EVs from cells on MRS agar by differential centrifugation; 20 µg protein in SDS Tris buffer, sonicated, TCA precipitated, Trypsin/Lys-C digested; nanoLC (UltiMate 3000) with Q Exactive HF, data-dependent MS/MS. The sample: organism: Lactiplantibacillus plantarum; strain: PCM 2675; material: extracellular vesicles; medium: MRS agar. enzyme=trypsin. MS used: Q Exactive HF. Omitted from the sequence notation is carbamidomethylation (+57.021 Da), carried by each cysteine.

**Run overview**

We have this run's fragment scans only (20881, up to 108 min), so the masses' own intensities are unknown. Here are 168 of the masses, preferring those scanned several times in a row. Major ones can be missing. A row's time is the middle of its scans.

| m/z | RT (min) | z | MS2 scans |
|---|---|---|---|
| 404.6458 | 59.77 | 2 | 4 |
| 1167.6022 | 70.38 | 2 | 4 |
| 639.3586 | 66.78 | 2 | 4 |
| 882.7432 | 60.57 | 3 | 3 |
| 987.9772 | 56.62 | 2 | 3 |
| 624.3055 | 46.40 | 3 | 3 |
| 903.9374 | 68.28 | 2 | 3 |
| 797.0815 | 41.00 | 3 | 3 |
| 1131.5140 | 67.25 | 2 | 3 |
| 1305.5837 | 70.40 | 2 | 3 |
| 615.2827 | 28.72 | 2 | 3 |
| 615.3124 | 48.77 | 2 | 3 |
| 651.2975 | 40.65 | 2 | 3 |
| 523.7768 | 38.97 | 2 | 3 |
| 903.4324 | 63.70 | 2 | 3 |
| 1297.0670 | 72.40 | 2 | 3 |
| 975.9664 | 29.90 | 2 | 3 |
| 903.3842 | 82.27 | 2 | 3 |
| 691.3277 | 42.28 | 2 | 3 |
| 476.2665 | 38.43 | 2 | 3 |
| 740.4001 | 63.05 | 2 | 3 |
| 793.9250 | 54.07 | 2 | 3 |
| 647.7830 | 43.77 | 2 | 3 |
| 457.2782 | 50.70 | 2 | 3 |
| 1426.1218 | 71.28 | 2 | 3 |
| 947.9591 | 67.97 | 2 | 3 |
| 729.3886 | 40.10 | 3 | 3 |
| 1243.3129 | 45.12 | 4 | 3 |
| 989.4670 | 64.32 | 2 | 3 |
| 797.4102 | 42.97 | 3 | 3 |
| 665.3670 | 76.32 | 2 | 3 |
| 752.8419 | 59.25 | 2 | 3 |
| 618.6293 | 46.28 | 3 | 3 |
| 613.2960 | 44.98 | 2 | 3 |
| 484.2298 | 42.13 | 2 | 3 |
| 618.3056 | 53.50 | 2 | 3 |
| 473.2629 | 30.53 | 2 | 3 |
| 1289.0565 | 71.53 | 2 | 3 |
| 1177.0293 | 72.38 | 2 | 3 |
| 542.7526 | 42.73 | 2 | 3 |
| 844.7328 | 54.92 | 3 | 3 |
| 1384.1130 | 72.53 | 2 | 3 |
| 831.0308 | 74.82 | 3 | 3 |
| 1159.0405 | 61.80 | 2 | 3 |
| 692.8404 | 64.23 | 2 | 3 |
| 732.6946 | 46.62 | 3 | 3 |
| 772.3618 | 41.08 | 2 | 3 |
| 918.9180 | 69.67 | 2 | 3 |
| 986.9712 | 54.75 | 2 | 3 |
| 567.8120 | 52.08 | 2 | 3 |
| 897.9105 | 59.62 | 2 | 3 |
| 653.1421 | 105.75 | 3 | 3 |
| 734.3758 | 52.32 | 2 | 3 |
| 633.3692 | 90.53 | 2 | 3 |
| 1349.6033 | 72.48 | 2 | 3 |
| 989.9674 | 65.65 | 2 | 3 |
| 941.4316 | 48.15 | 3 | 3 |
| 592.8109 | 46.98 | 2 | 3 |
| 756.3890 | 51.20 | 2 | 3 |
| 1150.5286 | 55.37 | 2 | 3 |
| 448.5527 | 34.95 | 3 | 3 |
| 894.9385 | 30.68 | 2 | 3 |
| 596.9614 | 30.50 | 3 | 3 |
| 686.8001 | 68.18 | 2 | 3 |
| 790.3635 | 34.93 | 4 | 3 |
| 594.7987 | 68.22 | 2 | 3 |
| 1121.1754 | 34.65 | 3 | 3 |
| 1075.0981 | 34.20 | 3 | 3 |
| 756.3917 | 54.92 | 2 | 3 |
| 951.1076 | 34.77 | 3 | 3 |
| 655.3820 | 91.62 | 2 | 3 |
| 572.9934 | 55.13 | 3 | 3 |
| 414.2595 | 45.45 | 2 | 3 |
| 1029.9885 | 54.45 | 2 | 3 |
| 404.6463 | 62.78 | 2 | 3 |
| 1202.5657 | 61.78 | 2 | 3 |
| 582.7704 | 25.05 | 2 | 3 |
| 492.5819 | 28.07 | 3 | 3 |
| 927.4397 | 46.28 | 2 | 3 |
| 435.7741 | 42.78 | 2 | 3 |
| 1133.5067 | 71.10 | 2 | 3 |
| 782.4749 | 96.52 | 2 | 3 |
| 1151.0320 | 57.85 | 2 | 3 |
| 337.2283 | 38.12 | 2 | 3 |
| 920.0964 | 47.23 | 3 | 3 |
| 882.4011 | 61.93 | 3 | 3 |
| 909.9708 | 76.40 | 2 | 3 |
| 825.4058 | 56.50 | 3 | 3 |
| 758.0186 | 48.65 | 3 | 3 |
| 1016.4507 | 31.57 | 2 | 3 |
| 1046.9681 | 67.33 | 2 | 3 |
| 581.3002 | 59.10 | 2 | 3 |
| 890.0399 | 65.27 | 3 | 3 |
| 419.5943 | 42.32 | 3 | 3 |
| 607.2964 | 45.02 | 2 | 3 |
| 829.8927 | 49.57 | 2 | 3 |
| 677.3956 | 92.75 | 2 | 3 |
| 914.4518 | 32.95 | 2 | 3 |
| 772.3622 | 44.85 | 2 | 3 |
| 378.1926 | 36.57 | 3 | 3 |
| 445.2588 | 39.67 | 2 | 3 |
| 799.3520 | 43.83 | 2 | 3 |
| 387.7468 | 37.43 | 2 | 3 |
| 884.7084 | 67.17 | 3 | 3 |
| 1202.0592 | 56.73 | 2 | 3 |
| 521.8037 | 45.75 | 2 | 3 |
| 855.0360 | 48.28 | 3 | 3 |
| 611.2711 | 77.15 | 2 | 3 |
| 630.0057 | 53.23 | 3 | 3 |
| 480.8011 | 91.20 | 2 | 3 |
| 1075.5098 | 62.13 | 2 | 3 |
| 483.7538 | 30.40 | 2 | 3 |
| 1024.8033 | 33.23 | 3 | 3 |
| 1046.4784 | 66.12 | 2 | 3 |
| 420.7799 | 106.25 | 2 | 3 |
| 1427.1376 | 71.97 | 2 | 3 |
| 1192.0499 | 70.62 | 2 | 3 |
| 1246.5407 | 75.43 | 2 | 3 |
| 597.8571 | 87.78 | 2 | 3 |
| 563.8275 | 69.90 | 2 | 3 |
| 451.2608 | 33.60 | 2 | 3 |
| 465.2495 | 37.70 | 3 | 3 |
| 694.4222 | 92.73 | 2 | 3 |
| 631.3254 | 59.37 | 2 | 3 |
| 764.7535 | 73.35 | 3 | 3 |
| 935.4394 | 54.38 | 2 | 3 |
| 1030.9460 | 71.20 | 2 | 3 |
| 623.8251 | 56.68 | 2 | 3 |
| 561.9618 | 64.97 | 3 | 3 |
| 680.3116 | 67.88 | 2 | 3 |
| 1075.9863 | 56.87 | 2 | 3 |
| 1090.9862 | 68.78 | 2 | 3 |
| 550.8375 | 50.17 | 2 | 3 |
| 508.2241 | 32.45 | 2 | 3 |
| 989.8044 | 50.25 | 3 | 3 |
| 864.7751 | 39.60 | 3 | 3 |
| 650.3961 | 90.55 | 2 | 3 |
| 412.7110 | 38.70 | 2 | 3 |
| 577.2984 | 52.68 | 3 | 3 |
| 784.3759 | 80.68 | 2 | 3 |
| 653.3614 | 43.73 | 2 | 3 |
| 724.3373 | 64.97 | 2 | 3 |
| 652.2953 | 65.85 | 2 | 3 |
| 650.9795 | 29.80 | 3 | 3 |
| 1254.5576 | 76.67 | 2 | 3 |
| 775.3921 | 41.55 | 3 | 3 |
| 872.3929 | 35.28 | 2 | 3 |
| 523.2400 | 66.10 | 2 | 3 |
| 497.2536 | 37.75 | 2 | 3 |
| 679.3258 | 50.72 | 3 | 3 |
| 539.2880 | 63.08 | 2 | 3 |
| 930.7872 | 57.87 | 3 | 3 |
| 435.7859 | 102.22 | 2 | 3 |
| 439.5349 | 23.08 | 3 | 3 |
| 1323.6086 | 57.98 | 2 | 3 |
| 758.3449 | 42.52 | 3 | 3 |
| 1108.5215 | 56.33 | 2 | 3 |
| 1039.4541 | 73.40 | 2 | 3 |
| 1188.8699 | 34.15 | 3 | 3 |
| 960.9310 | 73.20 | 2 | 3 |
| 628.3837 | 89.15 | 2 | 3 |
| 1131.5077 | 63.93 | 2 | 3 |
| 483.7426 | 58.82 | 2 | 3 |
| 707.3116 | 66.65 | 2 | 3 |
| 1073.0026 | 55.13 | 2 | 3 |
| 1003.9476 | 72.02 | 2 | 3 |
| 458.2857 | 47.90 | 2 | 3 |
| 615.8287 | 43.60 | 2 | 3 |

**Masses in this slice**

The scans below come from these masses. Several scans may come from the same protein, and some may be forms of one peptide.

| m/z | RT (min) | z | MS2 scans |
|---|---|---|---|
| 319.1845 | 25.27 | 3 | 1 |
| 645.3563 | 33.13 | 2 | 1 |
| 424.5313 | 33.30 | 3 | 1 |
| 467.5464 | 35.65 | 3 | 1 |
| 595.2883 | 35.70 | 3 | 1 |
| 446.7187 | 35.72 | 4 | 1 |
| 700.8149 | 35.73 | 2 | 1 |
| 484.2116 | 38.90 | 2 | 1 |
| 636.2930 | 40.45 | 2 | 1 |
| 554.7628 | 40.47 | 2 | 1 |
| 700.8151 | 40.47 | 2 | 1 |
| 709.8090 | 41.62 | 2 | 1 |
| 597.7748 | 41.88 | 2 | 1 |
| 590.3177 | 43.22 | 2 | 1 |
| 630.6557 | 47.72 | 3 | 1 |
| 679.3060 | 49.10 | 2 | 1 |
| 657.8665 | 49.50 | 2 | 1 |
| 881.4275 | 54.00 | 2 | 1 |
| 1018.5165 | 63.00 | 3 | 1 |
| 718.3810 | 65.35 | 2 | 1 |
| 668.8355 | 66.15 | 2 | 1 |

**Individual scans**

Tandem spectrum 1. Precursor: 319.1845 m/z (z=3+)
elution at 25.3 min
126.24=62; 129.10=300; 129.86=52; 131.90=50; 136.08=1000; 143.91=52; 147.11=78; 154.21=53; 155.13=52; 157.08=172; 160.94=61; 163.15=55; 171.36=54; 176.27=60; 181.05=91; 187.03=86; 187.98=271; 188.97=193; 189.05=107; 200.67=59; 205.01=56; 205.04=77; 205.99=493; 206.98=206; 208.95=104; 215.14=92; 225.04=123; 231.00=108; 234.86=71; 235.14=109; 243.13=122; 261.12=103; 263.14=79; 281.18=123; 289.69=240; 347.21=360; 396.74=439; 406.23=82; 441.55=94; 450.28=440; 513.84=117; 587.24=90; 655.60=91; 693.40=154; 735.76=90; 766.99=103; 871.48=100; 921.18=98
Assignment: YVDKFRK (90%)
From: Thioredoxin family protein (RI536_02725, A0AAW8VSK5, Lactiplantibacillus pentosus)
Peak labels: {"136.08": "imm(Y)", "450.28": "y3", "396.74": "y6^2", "347.21": "y5^2", "129.10": "y1-18", "289.69": "y4^2", "693.40": "y5", "281.18": "y4-17^2", "235.14": "a2", "263.14": "b2", "147.11": "y1"}

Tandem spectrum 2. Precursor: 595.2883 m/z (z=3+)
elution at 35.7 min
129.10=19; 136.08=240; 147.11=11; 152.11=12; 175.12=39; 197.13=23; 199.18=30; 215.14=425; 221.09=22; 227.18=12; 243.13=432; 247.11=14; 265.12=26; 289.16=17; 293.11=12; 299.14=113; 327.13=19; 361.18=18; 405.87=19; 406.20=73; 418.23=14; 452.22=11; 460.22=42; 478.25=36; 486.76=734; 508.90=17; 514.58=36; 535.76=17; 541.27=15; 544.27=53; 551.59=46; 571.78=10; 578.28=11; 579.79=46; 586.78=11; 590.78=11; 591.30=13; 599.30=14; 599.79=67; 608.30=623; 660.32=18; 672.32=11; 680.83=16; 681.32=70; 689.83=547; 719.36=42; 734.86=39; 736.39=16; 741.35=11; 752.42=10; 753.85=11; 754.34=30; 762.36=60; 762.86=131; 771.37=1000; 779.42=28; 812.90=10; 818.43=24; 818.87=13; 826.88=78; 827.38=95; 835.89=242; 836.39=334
Assignment: LEYYGADHVQYRNR (99%)
From: Lysozyme (Lp19_1202, A0A165RVQ5, Lactiplantibacillus plantarum)
Peak labels: {"771.37": "y12^2", "486.76": "y7^2", "608.30": "y10^2", "689.83": "y11^2", "243.13": "b2", "215.14": "a2", "836.39": "y13^2 M+1", "835.89": "y13^2", "136.08": "imm(Y)", "762.86": "y12-17^2", "299.14": "int(YY-28)", "827.38": "y13-17^2", "826.88": "y13-18^2", "406.20": "b3", "681.32": "y11-17^2", "599.79": "y10-17^2", "762.36": "y12-18^2", "544.27": "y8^2", "579.79": "y9^2", "719.36": "y5-17", "460.22": "y11^3", "175.12": "y1", "514.58": "y12^3", "478.25": "y7-17^2", "265.12": "int(EY-28)", "818.43": "y6-17", "221.09": "int(YG)", "327.13": "int(YY)", "535.76": "y8-17^2", "289.16": "y2", "736.39": "y5", "680.83": "y11-18^2", "599.30": "y10-18^2", "418.23": "y6^2", "591.30": "y4-17", "293.11": "int(EY)"}

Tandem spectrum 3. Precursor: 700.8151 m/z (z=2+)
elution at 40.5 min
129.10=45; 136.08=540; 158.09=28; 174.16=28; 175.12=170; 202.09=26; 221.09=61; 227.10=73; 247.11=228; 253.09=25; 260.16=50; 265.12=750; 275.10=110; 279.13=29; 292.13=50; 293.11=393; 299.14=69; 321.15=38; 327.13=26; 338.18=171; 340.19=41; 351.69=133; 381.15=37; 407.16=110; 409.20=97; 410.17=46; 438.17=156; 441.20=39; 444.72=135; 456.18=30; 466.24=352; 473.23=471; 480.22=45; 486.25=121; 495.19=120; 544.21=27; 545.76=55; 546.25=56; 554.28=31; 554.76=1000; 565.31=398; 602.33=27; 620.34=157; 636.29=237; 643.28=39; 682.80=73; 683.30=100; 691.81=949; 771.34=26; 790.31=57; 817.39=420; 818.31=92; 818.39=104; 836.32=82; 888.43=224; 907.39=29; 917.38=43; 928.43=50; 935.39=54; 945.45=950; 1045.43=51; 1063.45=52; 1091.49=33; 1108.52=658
Assignment: EYYGADHVQYR (99%)
From: Lysozyme (Lp19_1202, A0A165RVQ5, Lactiplantibacillus plantarum)
Peak labels: {"554.76": "y9^2", "945.45": "y8", "691.81": "precursor-18^2", "265.12": "a2", "1108.52": "y9", "136.08": "imm(Y)", "473.23": "y8^2", "817.39": "y6", "565.31": "y4", "293.11": "b2", "466.24": "y3", "636.29": "y10^2", "888.43": "y7", "338.18": "y2", "175.12": "y1", "438.17": "b3-18", "444.72": "y7^2", "351.69": "y5^2", "495.19": "b4-18", "275.10": "b2-18", "407.16": "int(YGAD)", "409.20": "y6^2", "818.31": "b7-18", "836.32": "b7", "299.14": "int(YY-28)", "221.09": "int(YG)", "546.25": "y9-18^2 M+1", "545.76": "y9-18^2", "935.39": "b8", "1063.45": "b9", "1045.43": "b9-18", "928.43": "y8-17", "292.13": "int(QY)", "480.22": "int(DHVQ)", "917.38": "b8-18", "321.15": "y2-17", "381.15": "int(GADH)", "1091.49": "y9-17", "456.18": "b3", "907.39": "a8", "158.09": "y1-17", "327.13": "int(YY)", "253.09": "int(DH)"}

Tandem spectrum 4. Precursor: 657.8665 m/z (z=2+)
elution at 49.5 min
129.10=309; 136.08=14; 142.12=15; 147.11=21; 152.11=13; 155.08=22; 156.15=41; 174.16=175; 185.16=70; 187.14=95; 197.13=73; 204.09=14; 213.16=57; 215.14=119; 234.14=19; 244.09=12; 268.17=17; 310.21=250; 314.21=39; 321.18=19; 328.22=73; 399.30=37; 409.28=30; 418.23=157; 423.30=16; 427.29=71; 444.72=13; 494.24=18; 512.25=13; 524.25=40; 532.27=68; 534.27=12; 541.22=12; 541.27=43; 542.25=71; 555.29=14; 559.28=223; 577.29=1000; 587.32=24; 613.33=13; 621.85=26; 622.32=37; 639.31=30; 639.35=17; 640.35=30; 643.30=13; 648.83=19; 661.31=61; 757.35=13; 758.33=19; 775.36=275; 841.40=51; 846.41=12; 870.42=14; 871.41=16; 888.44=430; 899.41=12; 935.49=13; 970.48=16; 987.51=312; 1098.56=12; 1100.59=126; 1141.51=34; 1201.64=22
Assignment: LTIVLNENPSSK (99%)
From: Putative membrane protein YdgH (LPJSA22_00276, A0A1E3KNC6, Lactiplantibacillus plantarum)
Peak labels: {"888.44": "y8", "987.51": "y9", "129.10": "y1-18", "775.36": "y7", "310.21": "b3-18", "418.23": "y4", "1100.59": "y10", "215.14": "b2", "187.14": "a2", "197.13": "b2-18", "328.22": "b3", "427.29": "b4", "185.16": "int(IV-28)", "532.27": "y5", "661.31": "y6", "213.16": "int(IV)", "314.21": "int(TIV)", "399.30": "a4", "409.28": "b4-18", "1201.64": "y11", "147.11": "y1", "758.33": "y7-17", "321.18": "y3", "234.14": "y2", "970.48": "y9-17", "871.41": "y8-17", "870.42": "y8-18", "757.35": "y7-18", "444.72": "y8^2", "643.30": "y6-18", "244.09": "int(NE)"}

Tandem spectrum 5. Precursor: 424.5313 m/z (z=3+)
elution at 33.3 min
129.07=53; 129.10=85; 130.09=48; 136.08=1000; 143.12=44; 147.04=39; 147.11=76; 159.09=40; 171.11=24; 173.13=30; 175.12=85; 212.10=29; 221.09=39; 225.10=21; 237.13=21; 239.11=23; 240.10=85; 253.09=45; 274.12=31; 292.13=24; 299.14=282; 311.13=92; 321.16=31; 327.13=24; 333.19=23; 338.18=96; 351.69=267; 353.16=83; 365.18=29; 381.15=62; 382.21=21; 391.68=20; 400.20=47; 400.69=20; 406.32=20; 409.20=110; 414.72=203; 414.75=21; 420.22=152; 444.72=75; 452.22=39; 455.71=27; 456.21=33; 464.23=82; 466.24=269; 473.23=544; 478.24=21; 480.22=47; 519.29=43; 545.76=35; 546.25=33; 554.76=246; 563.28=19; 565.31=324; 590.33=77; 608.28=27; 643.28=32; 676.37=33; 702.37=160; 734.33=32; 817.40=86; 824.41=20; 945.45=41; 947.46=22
Relative to scan 3, the neutral mass is about 129.04 Da lighter. The peaks in common include scan 3's y4, y5^2, y6, y6^2, y7^2, y8, y8^2 and y9^2. Shifted by that mass: that scan's b3 to 327.13 (b2 here).
Assignment: YYGADHVQYR (99%)
From: Lysozyme (Lp19_1202, A0A165RVQ5, Lactiplantibacillus plantarum)
Peak labels: {"136.08": "imm(Y)", "473.23": "y8^2", "565.31": "y4", "299.14": "a2", "466.24": "y3", "351.69": "y5^2", "554.76": "y9^2", "702.37": "y5", "409.20": "y6^2", "338.18": "y2", "817.40": "y6", "175.12": "y1", "464.23": "y8-18^2", "444.72": "y7^2", "381.15": "int(GADH)", "129.07": "int(GA)", "400.20": "y6-18^2", "480.22": "int(DHVQ)", "253.09": "int(DH)", "945.45": "y8", "221.09": "int(YG)", "545.76": "y9-18^2", "546.25": "y9-17^2", "321.16": "y2-17", "292.13": "int(QY)", "327.13": "b2", "237.13": "int(HV)", "225.10": "int(DH-28)", "400.69": "y6-17^2"}

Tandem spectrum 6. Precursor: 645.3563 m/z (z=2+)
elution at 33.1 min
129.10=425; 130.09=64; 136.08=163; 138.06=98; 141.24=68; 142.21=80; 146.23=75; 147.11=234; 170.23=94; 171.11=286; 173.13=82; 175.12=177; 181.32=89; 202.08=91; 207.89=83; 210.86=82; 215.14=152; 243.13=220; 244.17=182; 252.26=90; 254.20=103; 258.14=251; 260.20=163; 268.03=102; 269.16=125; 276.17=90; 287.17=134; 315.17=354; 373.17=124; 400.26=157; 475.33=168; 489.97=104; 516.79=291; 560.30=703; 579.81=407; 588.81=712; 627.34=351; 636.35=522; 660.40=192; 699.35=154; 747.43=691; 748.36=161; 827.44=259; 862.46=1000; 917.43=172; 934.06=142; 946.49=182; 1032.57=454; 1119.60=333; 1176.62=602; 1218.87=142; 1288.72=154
Assignment: IGSGLDSANSKLK (99%)
From: Putative membrane protein YdgH (LPJSA22_00276, A0A1E3KNC6, Lactiplantibacillus plantarum)
Peak labels: {"862.46": "y8", "588.81": "y12^2", "560.30": "y11^2", "747.43": "y7", "1176.62": "y12", "636.35": "precursor-18^2", "1032.57": "y10", "129.10": "y1-18", "579.81": "y12-18^2", "315.17": "b4", "1119.60": "y11", "516.79": "y10^2", "171.11": "b2", "258.14": "b3", "147.11": "y1", "660.40": "y6", "475.33": "y4", "260.20": "y2", "287.17": "a4", "373.17": "int(SGLD)", "202.08": "int(NS)", "130.09": "y1-17"}

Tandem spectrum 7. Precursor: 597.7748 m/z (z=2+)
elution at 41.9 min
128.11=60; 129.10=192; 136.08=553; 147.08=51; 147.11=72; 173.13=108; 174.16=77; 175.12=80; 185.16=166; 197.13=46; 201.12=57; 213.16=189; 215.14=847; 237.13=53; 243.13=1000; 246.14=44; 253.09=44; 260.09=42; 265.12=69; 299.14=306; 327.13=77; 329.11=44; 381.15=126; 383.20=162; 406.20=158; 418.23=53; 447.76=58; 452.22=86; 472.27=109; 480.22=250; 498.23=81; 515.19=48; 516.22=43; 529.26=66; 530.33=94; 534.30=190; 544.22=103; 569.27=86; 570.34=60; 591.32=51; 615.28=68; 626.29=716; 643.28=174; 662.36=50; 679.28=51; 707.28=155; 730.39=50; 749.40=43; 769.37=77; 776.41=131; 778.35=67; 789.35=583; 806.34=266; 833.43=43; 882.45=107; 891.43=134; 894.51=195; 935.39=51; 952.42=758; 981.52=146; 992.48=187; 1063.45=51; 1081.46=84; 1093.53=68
Relative to scan 2, this peptide measures about 589.31 Da lighter. Shared peaks include scan 2's b2 and b3. Shifted by that mass: scan 2's y5 to 147.08 (y1 here).
Assignment: LEYYGADHVQ (99%)
From: Lysozyme (Lp19_1202, A0A165RVQ5, Lactiplantibacillus plantarum)
Peak labels: {"243.13": "b2", "215.14": "a2", "952.42": "y8", "789.35": "y7", "136.08": "imm(Y)", "299.14": "int(YY-28)", "480.22": "y4-18", "383.20": "y3", "406.20": "b3", "381.15": "int(GADH)", "1081.46": "y9", "498.23": "y4", "327.13": "int(YY)", "237.13": "int(HV)", "147.08": "y1", "935.39": "y8-17", "1063.45": "y9-18", "246.14": "y2", "253.09": "int(DH)"}

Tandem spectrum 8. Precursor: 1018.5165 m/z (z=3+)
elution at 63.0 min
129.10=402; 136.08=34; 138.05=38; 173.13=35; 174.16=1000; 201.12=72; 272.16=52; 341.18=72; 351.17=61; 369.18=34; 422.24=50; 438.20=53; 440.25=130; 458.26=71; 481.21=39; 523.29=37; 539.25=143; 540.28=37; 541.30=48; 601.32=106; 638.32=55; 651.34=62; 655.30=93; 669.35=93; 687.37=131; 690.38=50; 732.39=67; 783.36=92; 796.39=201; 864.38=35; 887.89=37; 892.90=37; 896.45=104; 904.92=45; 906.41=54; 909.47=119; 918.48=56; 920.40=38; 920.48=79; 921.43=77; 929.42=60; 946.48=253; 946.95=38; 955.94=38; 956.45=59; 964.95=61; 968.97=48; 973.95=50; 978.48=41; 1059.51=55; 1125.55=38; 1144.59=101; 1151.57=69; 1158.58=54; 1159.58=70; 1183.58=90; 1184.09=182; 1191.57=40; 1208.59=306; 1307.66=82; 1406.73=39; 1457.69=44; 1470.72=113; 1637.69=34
Assignment: TVASVTQPGGSQIDQLYVGNQLGTVTSGM[Oxidation]K isolated at M+1 (90%)
From: Putative membrane protein YdgH (LPJSA22_00276, A0A1E3KNC6, Lactiplantibacillus plantarum)
Peak labels: {"129.10": "y1-18", "1208.59": "y12", "796.39": "y8", "1184.09": "y23^2 M+1", "539.25": "y5", "687.37": "b7", "440.25": "b5-18", "909.47": "y9", "1470.72": "y14", "1144.59": "y12-64", "669.35": "b7-18", "1183.58": "y23^2", "1307.66": "y13", "201.12": "b2", "341.18": "b4-18", "458.26": "b5", "1151.57": "y11", "732.39": "y8-64", "351.17": "y3", "638.32": "y6", "438.20": "y4", "272.16": "b3", "541.30": "b6-18", "1191.57": "y12-17", "1406.73": "y14-64", "540.28": "int(PGGSQI)", "173.13": "a2", "136.08": "imm(Y)"}

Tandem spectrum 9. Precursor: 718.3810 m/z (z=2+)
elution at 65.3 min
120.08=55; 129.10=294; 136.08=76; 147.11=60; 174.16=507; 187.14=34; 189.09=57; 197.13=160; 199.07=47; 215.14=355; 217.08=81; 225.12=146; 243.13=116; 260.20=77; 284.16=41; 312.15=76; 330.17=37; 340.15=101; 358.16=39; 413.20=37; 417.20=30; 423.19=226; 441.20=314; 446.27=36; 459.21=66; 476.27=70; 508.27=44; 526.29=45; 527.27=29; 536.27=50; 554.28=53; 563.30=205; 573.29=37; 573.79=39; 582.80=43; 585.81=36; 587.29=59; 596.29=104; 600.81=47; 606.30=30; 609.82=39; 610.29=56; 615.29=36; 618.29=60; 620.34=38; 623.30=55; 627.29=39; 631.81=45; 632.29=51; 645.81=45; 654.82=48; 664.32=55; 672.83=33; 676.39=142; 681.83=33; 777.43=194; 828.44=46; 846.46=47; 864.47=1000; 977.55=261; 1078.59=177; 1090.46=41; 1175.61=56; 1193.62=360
Assignment: ELDTLSTLSSELK (99%)
From: Putative membrane protein YdgH (LPJSA22_00276, A0A1E3KNC6, Lactiplantibacillus plantarum)
Peak labels: {"864.47": "y8", "1193.62": "y11", "215.14": "a2", "441.20": "b4-18", "129.10": "y1-18", "977.55": "y9", "563.30": "y5", "777.43": "y7", "1078.59": "y10", "225.12": "b2-18", "676.39": "y6", "243.13": "b2", "340.15": "b3-18", "217.08": "int(DT)", "260.20": "y2", "476.27": "y4", "459.21": "b4", "147.11": "y1", "189.09": "int(ST)", "1175.61": "y11-18", "554.28": "b5-18", "846.46": "y8-18", "199.07": "int(DT-18)", "358.16": "b3", "330.17": "a3", "417.20": "int(DTLS)"}

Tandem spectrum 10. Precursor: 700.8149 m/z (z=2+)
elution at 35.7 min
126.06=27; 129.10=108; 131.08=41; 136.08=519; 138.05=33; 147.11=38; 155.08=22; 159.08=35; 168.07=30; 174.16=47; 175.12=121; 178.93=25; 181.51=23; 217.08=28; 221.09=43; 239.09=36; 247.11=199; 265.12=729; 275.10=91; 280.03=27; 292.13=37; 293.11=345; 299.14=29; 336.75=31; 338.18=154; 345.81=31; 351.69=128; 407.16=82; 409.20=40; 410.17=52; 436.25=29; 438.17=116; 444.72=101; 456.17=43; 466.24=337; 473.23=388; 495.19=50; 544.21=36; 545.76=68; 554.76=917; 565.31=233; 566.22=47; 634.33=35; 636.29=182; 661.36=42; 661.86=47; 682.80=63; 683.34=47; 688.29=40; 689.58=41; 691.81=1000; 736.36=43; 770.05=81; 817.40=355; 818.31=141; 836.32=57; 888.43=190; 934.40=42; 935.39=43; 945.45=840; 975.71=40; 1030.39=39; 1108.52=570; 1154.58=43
The same precursor as scan 3, but 5 min earlier. Shared peaks include that scan's y6^2, y7, y7^2, y8, y8^2, y9, y9^2 and y10^2.
Assignment: EYYGADHVQYR (99%)
From: Lysozyme (Lp19_1202, A0A165RVQ5, Lactiplantibacillus plantarum)
Peak labels: {"691.81": "precursor-18^2", "554.76": "y9^2", "945.45": "y8", "265.12": "a2", "1108.52": "y9", "136.08": "imm(Y)", "473.23": "y8^2", "817.40": "y6", "293.11": "b2", "466.24": "y3", "565.31": "y4", "888.43": "y7", "636.29": "y10^2", "338.18": "y2", "818.31": "b7-18", "351.69": "y5^2", "175.12": "y1", "438.17": "b3-18", "444.72": "y7^2", "275.10": "b2-18", "407.16": "int(YGAD)", "545.76": "y9-18^2", "836.32": "b7", "495.19": "b4-18", "566.22": "b5-18", "221.09": "int(YG)", "935.39": "b8", "456.17": "b3", "409.20": "y6^2", "292.13": "int(QY)"}

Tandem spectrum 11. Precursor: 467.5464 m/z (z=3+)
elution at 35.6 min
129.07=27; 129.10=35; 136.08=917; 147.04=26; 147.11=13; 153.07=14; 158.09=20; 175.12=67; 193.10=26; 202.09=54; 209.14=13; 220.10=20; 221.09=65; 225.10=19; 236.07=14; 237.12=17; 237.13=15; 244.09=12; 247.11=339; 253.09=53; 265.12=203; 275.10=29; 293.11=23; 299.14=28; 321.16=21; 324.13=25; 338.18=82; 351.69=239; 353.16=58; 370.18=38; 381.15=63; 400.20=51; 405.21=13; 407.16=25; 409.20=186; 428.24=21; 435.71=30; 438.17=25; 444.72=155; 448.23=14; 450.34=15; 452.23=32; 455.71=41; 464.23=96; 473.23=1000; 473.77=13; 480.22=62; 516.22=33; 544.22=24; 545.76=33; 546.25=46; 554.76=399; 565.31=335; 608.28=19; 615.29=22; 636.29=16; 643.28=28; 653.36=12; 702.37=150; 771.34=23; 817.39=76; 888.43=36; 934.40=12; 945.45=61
Same neutral mass as scan 3, in a different charge state, but 5 min earlier. The peaks in common include that scan's y6, y6^2, y7, y7^2, y8, y8^2, y9^2 and y10^2.
Assignment: EYYGADHVQYR (99%)
From: Lysozyme (Lp19_1202, A0A165RVQ5, Lactiplantibacillus plantarum)
Peak labels: {"473.23": "y8^2", "136.08": "imm(Y)", "554.76": "y9^2", "565.31": "y4", "351.69": "y5^2", "265.12": "a2", "409.20": "y6^2", "444.72": "y7^2", "702.37": "y5", "464.23": "y8-18^2", "338.18": "y2", "817.39": "y6", "175.12": "y1", "221.09": "int(YG)", "381.15": "int(GADH)", "480.22": "int(DHVQ)", "945.45": "y8", "253.09": "int(DH)", "400.20": "y6-18^2", "546.25": "y9-17^2", "370.18": "y9^3", "888.43": "y7", "545.76": "y9-18^2", "435.71": "y7-18^2", "275.10": "b2-18", "129.07": "int(GA)", "193.10": "int(YG-28)", "407.16": "int(YGAD)", "324.13": "int(ADH)", "438.17": "b3-18", "293.11": "b2", "321.16": "y2-17", "158.09": "y1-17", "225.10": "int(DH-28)", "636.29": "y10^2", "237.13": "int(HV)", "448.23": "y3-18", "209.14": "int(HV-28)", "244.09": "int(GAD)"}

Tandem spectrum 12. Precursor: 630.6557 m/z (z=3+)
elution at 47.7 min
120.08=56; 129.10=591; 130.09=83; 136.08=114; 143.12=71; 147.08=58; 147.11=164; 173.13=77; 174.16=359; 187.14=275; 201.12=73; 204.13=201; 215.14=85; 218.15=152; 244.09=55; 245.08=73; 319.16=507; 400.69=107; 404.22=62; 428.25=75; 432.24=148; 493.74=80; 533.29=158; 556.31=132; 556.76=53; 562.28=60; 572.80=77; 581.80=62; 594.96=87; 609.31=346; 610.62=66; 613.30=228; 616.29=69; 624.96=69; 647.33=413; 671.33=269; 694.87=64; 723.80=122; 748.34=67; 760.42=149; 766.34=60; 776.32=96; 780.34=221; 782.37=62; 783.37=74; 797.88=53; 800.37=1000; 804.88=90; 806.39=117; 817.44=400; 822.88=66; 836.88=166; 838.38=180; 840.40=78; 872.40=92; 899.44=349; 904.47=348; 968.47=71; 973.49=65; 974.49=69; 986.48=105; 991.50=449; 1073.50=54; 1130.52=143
Assignment: KLADGADEVSSGLNTLN[Deamidated]GK (99%)
From: Putative membrane protein YdgH (LPJSA22_00276, A0A1E3KNC6, Lactiplantibacillus plantarum)
Peak labels: {"800.37": "b8", "129.10": "y1-18", "319.16": "y3", "991.50": "y10", "647.33": "y6", "817.44": "y8", "899.44": "b9", "904.47": "y9", "187.14": "int(TL-28)", "671.33": "b7", "204.13": "y2", "147.11": "y1", "533.29": "y5", "760.42": "y7", "432.24": "y4", "1130.52": "b12", "556.31": "b6", "400.69": "b8^2", "986.48": "b10", "215.14": "int(TL)", "130.09": "y1-17", "493.74": "b10^2", "428.25": "b4", "245.08": "int(DE)", "968.47": "b10-18", "973.49": "y10-18", "782.37": "b8-18", "244.09": "int(ADG)", "1073.50": "b11", "556.76": "b12-18^2"}

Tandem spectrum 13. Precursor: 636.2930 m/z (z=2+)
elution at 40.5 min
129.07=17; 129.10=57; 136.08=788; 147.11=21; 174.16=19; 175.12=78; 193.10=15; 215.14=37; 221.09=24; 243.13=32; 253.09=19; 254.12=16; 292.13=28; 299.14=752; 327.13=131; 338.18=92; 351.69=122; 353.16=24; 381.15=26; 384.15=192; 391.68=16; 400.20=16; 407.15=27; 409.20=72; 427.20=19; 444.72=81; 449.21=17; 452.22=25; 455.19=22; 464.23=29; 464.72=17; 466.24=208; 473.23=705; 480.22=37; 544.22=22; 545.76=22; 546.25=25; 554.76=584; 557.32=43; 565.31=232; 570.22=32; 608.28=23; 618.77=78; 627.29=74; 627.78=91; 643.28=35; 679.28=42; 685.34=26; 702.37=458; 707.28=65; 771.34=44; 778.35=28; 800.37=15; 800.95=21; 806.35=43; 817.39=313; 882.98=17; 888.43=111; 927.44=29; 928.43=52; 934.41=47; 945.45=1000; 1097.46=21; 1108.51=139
Same neutral mass as scan 5, at another charge, but 7 min later. The peaks in common include scan 5's y5, y5^2, y6, y6^2, y7^2, y8, y8^2 and y9^2.
Assignment: YYGADHVQYR (99%)
From: Lysozyme (Lp19_1202, A0A165RVQ5, Lactiplantibacillus plantarum)
Peak labels: {"945.45": "y8", "136.08": "imm(Y)", "299.14": "a2", "473.23": "y8^2", "554.76": "y9^2", "702.37": "y5", "817.39": "y6", "565.31": "y4", "466.24": "y3", "384.15": "b3", "1108.51": "y9", "327.13": "b2", "351.69": "y5^2", "888.43": "y7", "338.18": "y2", "627.78": "precursor-17^2", "444.72": "y7^2", "175.12": "y1", "627.29": "precursor-18^2", "409.20": "y6^2", "707.28": "b6", "928.43": "y8-17", "934.41": "b8", "806.35": "b7", "679.28": "a6", "480.22": "int(DHVQ)", "570.22": "b5", "464.23": "y8-18^2", "927.44": "y8-18", "778.35": "a7", "292.13": "int(QY)", "407.15": "int(YGAD)", "381.15": "int(GADH)", "685.34": "y5-17", "546.25": "y9-17^2", "221.09": "int(YG)", "455.19": "b4", "545.76": "y9-18^2", "1097.46": "b9", "427.20": "a4", "253.09": "int(DH)", "464.72": "y8-17^2", "449.21": "y3-17", "129.07": "int(GA)", "400.20": "y6-18^2", "193.10": "int(YG-28)", "800.37": "y6-17"}

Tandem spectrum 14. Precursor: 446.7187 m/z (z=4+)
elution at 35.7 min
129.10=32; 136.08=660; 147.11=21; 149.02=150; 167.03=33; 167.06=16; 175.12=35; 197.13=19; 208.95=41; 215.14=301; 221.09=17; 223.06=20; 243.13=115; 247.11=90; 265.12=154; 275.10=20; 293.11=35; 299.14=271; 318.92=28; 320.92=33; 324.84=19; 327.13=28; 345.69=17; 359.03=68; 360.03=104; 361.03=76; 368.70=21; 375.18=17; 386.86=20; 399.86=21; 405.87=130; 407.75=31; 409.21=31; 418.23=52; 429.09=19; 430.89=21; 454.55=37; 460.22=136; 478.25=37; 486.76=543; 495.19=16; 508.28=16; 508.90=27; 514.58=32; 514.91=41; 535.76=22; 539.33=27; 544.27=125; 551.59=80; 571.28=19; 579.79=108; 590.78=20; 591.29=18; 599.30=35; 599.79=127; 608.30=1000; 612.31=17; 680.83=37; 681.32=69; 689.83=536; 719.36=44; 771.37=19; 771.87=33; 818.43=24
The same neutral mass as scan 2, at another charge and at about the same time. Recurring here: scan 2's y7^2, y8^2, y9^2, y10^2, y11^2, y11^3, y12^2 and y12^3.
Assignment: LEYYGADHVQYRNR (99%)
From: Lysozyme (Lp19_1202, A0A165RVQ5, Lactiplantibacillus plantarum)
Peak labels: {"608.30": "y10^2", "136.08": "imm(Y)", "486.76": "y7^2", "689.83": "y11^2", "215.14": "a2", "299.14": "int(YY-28)", "265.12": "int(EY-28)", "460.22": "y11^3", "405.87": "y10^3", "599.79": "y10-17^2", "544.27": "y8^2", "243.13": "b2", "579.79": "y9^2", "681.32": "y11-17^2", "418.23": "y6^2", "719.36": "y5-17", "514.91": "y12^3 M+1", "478.25": "y7-17^2", "680.83": "y11-18^2", "599.30": "y10-18^2", "293.11": "int(EY)", "175.12": "y1", "771.87": "y12^2 M+1", "514.58": "y12^3", "327.13": "int(YY)", "818.43": "y6-17", "535.76": "y8-17^2", "368.70": "y5^2", "275.10": "int(EY-18)", "386.86": "y9^3", "571.28": "y9-17^2", "324.84": "y7^3", "771.37": "y12^2", "591.29": "y4-17", "221.09": "int(YG)"}

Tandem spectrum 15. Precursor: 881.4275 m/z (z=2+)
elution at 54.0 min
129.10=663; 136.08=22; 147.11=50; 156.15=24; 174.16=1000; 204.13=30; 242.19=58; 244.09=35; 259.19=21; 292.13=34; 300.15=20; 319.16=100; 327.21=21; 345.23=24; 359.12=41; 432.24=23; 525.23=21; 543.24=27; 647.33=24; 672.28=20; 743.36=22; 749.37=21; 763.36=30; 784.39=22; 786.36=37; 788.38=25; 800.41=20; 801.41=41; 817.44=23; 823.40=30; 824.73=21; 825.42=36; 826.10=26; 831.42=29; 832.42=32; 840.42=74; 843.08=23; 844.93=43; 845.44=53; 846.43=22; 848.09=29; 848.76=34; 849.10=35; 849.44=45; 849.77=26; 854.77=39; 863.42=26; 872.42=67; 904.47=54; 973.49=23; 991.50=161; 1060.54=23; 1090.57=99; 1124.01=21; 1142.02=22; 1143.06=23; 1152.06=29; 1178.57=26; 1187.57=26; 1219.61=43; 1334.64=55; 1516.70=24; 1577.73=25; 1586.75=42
Compared with scan 12, the neutral mass is about 128.10 Da lighter. Shared peaks include that scan's y1, y2, y3, y4, y6, y8, y9 and y10. Moved by the same mass: scan 12's b7 to 543.24 (b6 here), b8 to 672.28 (b7 here).
Assignment: LADGADEVSSGLNTLN[Deamidated]GK (99%)
From: Putative membrane protein YdgH (LPJSA22_00276, A0A1E3KNC6, Lactiplantibacillus plantarum)
Peak labels: {"129.10": "y1-18", "991.50": "y10", "319.16": "y3", "1090.57": "y11", "872.42": "precursor-18^2", "1334.64": "y13", "904.47": "y9", "147.11": "y1", "1219.61": "y12", "359.12": "int(DGAD)", "244.09": "int(ADG)", "204.13": "y2", "543.24": "b6", "1577.73": "y16", "647.33": "y6", "432.24": "y4", "973.49": "y10-18", "817.44": "y8", "525.23": "b6-18", "800.41": "y8-17", "300.15": "b3", "672.28": "b7"}

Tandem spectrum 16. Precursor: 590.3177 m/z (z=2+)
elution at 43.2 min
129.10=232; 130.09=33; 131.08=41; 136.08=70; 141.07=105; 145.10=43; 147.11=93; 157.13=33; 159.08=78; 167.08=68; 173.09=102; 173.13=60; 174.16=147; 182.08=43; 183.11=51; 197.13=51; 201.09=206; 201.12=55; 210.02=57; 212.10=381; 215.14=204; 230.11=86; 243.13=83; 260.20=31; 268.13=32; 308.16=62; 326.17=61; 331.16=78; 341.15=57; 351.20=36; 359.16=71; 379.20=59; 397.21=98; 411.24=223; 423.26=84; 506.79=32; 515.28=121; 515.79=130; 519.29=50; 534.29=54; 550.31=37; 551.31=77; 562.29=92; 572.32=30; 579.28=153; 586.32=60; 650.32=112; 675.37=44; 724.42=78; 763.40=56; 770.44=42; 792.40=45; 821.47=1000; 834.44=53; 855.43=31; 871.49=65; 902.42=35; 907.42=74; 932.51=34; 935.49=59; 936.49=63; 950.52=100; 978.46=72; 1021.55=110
Assignment: GTAEPSTLYIK (99%)
From: Putative membrane protein YdgH (LPJSA22_00276, A0A1E3KNC6, Lactiplantibacillus plantarum)
Peak labels: {"821.47": "y7", "212.10": "b3-18", "129.10": "y1-18", "411.24": "y7^2", "201.09": "int(AE)", "215.14": "int(TL)", "1021.55": "y9", "141.07": "b2-18", "173.09": "int(TA)", "950.52": "y8", "147.11": "y1", "562.29": "int(PSTLY)", "230.11": "b3", "423.26": "y3", "724.42": "y6", "331.16": "a4", "159.08": "b2", "359.16": "b4", "136.08": "imm(Y)", "341.15": "b4-18", "197.13": "int(TL-18)", "675.37": "int(PSTLYI)", "145.10": "int(TA-28)", "131.08": "a2", "902.42": "b9-18", "932.51": "y8-18", "130.09": "y1-17", "260.20": "y2"}

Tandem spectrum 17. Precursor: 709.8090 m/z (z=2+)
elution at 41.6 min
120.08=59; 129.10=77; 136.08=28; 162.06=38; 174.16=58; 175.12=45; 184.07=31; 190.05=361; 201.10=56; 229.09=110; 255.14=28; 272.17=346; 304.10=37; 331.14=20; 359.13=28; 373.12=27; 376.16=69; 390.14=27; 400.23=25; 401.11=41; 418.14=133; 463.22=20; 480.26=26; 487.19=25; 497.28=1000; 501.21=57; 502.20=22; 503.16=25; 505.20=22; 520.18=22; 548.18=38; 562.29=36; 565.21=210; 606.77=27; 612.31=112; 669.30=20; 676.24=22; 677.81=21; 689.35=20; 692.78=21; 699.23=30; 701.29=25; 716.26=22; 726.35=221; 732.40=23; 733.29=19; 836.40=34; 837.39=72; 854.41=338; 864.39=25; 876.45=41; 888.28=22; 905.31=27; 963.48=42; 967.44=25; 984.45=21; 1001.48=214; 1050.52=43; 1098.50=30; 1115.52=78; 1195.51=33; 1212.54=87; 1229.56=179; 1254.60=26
Assignment: [Acetyl]-M[Oxidation]NNFQNDPQPR (99%)
From: Bax inhibitor-1/YccA family protein (RI555_10010, A0AAW8WGD0, Lactiplantibacillus pentosus)
Peak labels: {"497.28": "y4", "190.05": "b1", "272.17": "y2", "854.41": "y7", "726.35": "y6", "1001.48": "y8", "565.21": "b4", "1229.56": "y10", "418.14": "b3", "612.31": "y5", "229.09": "int(NN)", "1212.54": "y10-17", "1115.52": "y9", "837.39": "y7-17", "376.16": "int(NNF)", "120.08": "imm(F)", "501.21": "b4-64", "201.10": "int(NN-28)", "175.12": "y1", "401.11": "b3-17", "162.06": "a1", "548.18": "b4-17", "304.10": "b2", "836.40": "y7-18", "1098.50": "y9-17", "255.14": "y2-17", "905.31": "b7-17", "390.14": "a3", "606.77": "y10-17^2", "480.26": "y4-17", "701.29": "precursor-17^2", "400.23": "y3", "505.20": "int(FQND)", "676.24": "b5-17", "984.45": "y8-17", "677.81": "precursor-64^2"}

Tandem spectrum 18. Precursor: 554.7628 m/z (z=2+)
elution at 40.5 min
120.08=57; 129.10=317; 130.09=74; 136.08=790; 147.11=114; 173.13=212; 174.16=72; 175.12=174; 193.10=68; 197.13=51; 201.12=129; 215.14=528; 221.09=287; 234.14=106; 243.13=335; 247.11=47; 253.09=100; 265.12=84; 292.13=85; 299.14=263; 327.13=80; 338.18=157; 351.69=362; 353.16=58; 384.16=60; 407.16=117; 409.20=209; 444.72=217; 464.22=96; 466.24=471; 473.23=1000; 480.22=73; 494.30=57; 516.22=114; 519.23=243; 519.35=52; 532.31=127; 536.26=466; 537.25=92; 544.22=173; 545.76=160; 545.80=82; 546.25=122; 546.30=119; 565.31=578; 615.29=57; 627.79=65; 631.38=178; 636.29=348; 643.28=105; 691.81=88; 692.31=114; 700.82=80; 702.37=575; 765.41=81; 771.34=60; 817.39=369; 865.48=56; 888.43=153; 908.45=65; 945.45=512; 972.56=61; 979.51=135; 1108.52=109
Against scan 13, the neutral mass is about 163.06 Da lighter. The peaks in common include that scan's y5, y5^2, y6, y6^2, y7, y7^2, y8 and y8^2. Moved by the same mass: that scan's b3 to 221.09 (b2 here), b4 to 292.13 (b3 here), b5 to 407.16 (b4 here), b6 to 544.22 (b5 here), b7 to 643.28 (b6 here).
Assignment: YGADHVQYR (99%)
From: Lysozyme (Lp19_1202, A0A165RVQ5, Lactiplantibacillus plantarum)
Peak labels: {"473.23": "y8^2", "136.08": "imm(Y)", "565.31": "y4", "702.37": "y5", "945.45": "y8", "466.24": "y3", "817.39": "y6", "351.69": "y5^2", "221.09": "b2", "444.72": "y7^2", "409.20": "y6^2", "175.12": "y1", "544.22": "b5", "545.76": "precursor-18^2", "338.18": "y2", "888.43": "y7", "546.25": "precursor-17^2", "407.16": "b4", "516.22": "a5", "1108.52": "precursor", "643.28": "b6", "253.09": "int(DH)", "464.22": "y8-18^2", "292.13": "b3", "480.22": "int(DHVQ)", "193.10": "a2", "771.34": "b7", "615.29": "a6"}

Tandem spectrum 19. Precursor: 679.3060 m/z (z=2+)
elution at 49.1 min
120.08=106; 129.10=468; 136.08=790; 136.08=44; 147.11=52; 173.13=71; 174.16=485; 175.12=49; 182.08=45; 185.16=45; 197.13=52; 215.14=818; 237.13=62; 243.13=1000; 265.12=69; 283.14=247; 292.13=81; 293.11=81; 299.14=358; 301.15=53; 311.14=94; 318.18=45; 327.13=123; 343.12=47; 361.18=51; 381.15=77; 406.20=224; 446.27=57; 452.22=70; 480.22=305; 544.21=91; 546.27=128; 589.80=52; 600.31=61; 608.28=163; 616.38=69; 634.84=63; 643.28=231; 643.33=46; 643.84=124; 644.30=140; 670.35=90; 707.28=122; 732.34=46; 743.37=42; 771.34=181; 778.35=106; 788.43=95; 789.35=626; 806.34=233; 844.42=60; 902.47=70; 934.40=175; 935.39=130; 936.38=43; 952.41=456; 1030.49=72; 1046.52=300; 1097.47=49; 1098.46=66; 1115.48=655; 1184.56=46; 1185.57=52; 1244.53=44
Against scan 7, the neutral mass is about 163.06 Da heavier. The peaks in common include scan 7's b2 and b3. Shifted by that mass: that scan's y3 to 546.27 (y4 here), y7 to 952.41 (y8 here), y8 to 1115.48 (y9 here), y9 to 1244.53 (y10 here).
Assignment: LEYYGADHVQY (99%)
From: Lysozyme (Lp19_1202, A0A165RVQ5, Lactiplantibacillus plantarum)
Peak labels: {"243.13": "b2", "215.14": "a2", "136.08": "imm(Y)", "1115.48": "y9", "789.35": "y7", "952.41": "y8", "299.14": "int(YY-28)", "480.22": "int(DHVQ)", "643.28": "y5-18", "406.20": "b3", "771.34": "y7-18", "934.40": "y8-18", "608.28": "b5-18", "935.39": "y8-17", "546.27": "y4", "327.13": "int(YY)", "293.11": "y2-17", "292.13": "y2-18", "381.15": "int(GADH)", "1098.46": "y9-17", "237.13": "int(HV)", "1097.47": "y9-18", "732.34": "y6", "182.08": "y1", "1244.53": "y10"}

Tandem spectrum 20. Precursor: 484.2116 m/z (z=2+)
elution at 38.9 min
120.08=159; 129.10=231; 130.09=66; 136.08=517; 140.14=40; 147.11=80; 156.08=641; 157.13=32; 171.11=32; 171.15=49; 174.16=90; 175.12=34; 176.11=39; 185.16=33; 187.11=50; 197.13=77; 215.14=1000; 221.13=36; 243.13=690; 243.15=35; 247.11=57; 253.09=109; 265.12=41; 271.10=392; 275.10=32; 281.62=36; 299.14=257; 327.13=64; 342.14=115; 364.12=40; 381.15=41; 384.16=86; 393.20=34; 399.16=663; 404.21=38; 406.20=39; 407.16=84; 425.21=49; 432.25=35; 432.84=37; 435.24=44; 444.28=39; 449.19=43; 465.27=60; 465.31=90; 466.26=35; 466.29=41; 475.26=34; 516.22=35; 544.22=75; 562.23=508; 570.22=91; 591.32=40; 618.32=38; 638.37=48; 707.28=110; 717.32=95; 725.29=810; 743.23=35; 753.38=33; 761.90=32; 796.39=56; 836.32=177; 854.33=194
Compared with scan 7, this peptide measures about 227.13 Da lighter. Shared peaks include scan 7's b2 and b3. Shifted by that mass: scan 7's y3 to 156.08 (y1 here), y4 to 271.10 (y2 here), y7 to 562.23 (y5 here), y8 to 725.29 (y6 here), y9 to 854.33 (y7 here).
Assignment: LEYYGADH (99%)
From: Lysozyme (Lp19_1202, A0A165RVQ5, Lactiplantibacillus plantarum)
Peak labels: {"215.14": "a2", "725.29": "y6", "243.13": "b2", "399.16": "y4", "156.08": "y1", "136.08": "imm(Y)", "562.23": "y5", "271.10": "y2", "299.14": "int(YY-28)", "854.33": "y7", "836.32": "y7-18", "342.14": "y3", "707.28": "y6-18", "253.09": "y2-18", "384.16": "int(YYG)", "407.16": "int(YGAD)", "544.22": "y5-18", "327.13": "int(YY)", "381.15": "y4-18", "406.20": "b3", "281.62": "y5^2"}

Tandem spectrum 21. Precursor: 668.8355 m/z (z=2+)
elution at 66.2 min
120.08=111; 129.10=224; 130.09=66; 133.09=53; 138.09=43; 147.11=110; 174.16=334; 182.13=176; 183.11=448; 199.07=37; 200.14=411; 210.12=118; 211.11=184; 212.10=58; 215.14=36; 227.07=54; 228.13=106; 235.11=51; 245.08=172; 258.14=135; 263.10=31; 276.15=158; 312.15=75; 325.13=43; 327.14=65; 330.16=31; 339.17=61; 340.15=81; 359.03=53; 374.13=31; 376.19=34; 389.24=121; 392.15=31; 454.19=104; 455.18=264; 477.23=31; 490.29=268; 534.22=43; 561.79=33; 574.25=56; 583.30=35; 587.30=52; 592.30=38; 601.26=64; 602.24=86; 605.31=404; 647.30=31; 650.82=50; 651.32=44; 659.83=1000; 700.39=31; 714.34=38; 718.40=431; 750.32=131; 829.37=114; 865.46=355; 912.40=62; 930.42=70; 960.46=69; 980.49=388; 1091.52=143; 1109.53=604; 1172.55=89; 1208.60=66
Assignment: QVEDFLDTLEK (99%)
From: Thioredoxin family protein (RI536_02725, A0AAW8VSK5, Lactiplantibacillus pentosus)
Peak labels: {"659.83": "precursor-18^2", "1109.53": "y9", "718.40": "y6", "200.14": "a2", "605.31": "y5", "980.49": "y8", "865.46": "y7", "490.29": "y4", "455.18": "b4-17", "129.10": "y1-18", "211.11": "b2-17", "245.08": "int(ED)", "276.15": "y2", "1091.52": "y9-18", "258.14": "y2-18", "389.24": "y3", "210.12": "b2-18", "829.37": "b7-18", "120.08": "imm(F)", "147.11": "y1", "228.13": "b2", "454.19": "b4-18", "1172.55": "b10-18", "602.24": "b5-17", "340.15": "b3-17", "312.15": "int(LDT-18)", "930.42": "b8-18", "130.09": "y1-17", "1208.60": "y10", "601.26": "b5-18", "339.17": "b3-18", "227.07": "int(ED-18)", "587.30": "y5-18", "235.11": "int(DF-28)", "714.34": "b6-18", "215.14": "int(TL)", "376.19": "int(DFL)", "477.23": "int(FLDT)", "330.16": "int(LDT)", "392.15": "int(EDF)", "700.39": "y6-18", "374.13": "int(EDF-18)", "263.10": "int(DF)"}

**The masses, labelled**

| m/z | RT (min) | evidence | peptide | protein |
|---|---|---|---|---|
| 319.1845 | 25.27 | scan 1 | YVDKFRK | Thioredoxin family protein (A0AAW8VSK5) |
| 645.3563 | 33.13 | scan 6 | IGSGLDSANSKLK | Putative membrane protein YdgH (A0A1E3KNC6) |
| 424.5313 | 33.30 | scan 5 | YYGADHVQYR | Lysozyme (A0A165RVQ5) |
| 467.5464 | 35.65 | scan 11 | EYYGADHVQYR | Lysozyme (A0A165RVQ5) |
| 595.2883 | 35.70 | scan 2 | LEYYGADHVQYRNR | Lysozyme (A0A165RVQ5) |
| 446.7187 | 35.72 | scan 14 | LEYYGADHVQYRNR | Lysozyme (A0A165RVQ5) |
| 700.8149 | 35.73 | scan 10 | EYYGADHVQYR | Lysozyme (A0A165RVQ5) |
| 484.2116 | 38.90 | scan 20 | LEYYGADH | Lysozyme (A0A165RVQ5) |
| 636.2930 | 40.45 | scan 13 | YYGADHVQYR | Lysozyme (A0A165RVQ5) |
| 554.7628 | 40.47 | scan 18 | YGADHVQYR | Lysozyme (A0A165RVQ5) |
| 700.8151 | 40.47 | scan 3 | EYYGADHVQYR | Lysozyme (A0A165RVQ5) |
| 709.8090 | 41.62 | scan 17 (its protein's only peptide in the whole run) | [Acetyl]-M[Oxidation]NNFQNDPQPR | Bax inhibitor-1/YccA family protein (A0AAW8WGD0) (rests on one peptide) |
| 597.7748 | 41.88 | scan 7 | LEYYGADHVQ | Lysozyme (A0A165RVQ5) |
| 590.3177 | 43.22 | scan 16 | GTAEPSTLYIK | Putative membrane protein YdgH (A0A1E3KNC6) |
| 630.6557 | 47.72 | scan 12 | KLADGADEVSSGLNTLN[Deamidated]GK | Putative membrane protein YdgH (A0A1E3KNC6) |
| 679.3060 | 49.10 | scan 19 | LEYYGADHVQY | Lysozyme (A0A165RVQ5) |
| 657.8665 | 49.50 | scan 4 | LTIVLNENPSSK | Putative membrane protein YdgH (A0A1E3KNC6) |
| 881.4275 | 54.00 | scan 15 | LADGADEVSSGLNTLN[Deamidated]GK | Putative membrane protein YdgH (A0A1E3KNC6) |
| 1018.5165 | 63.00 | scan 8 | TVASVTQPGGSQIDQLYVGNQLGTVTSGM[Oxidation]K isolated at M+1 | Putative membrane protein YdgH (A0A1E3KNC6) |
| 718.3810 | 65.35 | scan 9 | ELDTLSTLSSELK | Putative membrane protein YdgH (A0A1E3KNC6) |
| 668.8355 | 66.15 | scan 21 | QVEDFLDTLEK | Thioredoxin family protein (A0AAW8VSK5) |

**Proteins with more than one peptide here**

- Scans 1 and 21: 2 peptides of Thioredoxin family protein (RI536_02725, A0AAW8VSK5, Lactiplantibacillus pentosus). These scans cover residues 86-92 and 96-106 of its 106 residues.
- Scans 2, 3, 5, 7, 10, 11, 13, 14, 18, 19 and 20: 7 peptides of Lysozyme (Lp19_1202, A0A165RVQ5, Lactiplantibacillus plantarum). These scans cover residues 598-609 and 640-653 of its 757 residues.
- Scans 4, 6, 8, 9, 12, 15 and 16: 7 peptides of Putative membrane protein YdgH (LPJSA22_00276, A0A1E3KNC6, Lactiplantibacillus plantarum). These scans cover residues 413-423, 452-481, 490-502, 515-533, 814-826 and 1078-1089 of its 1317 residues.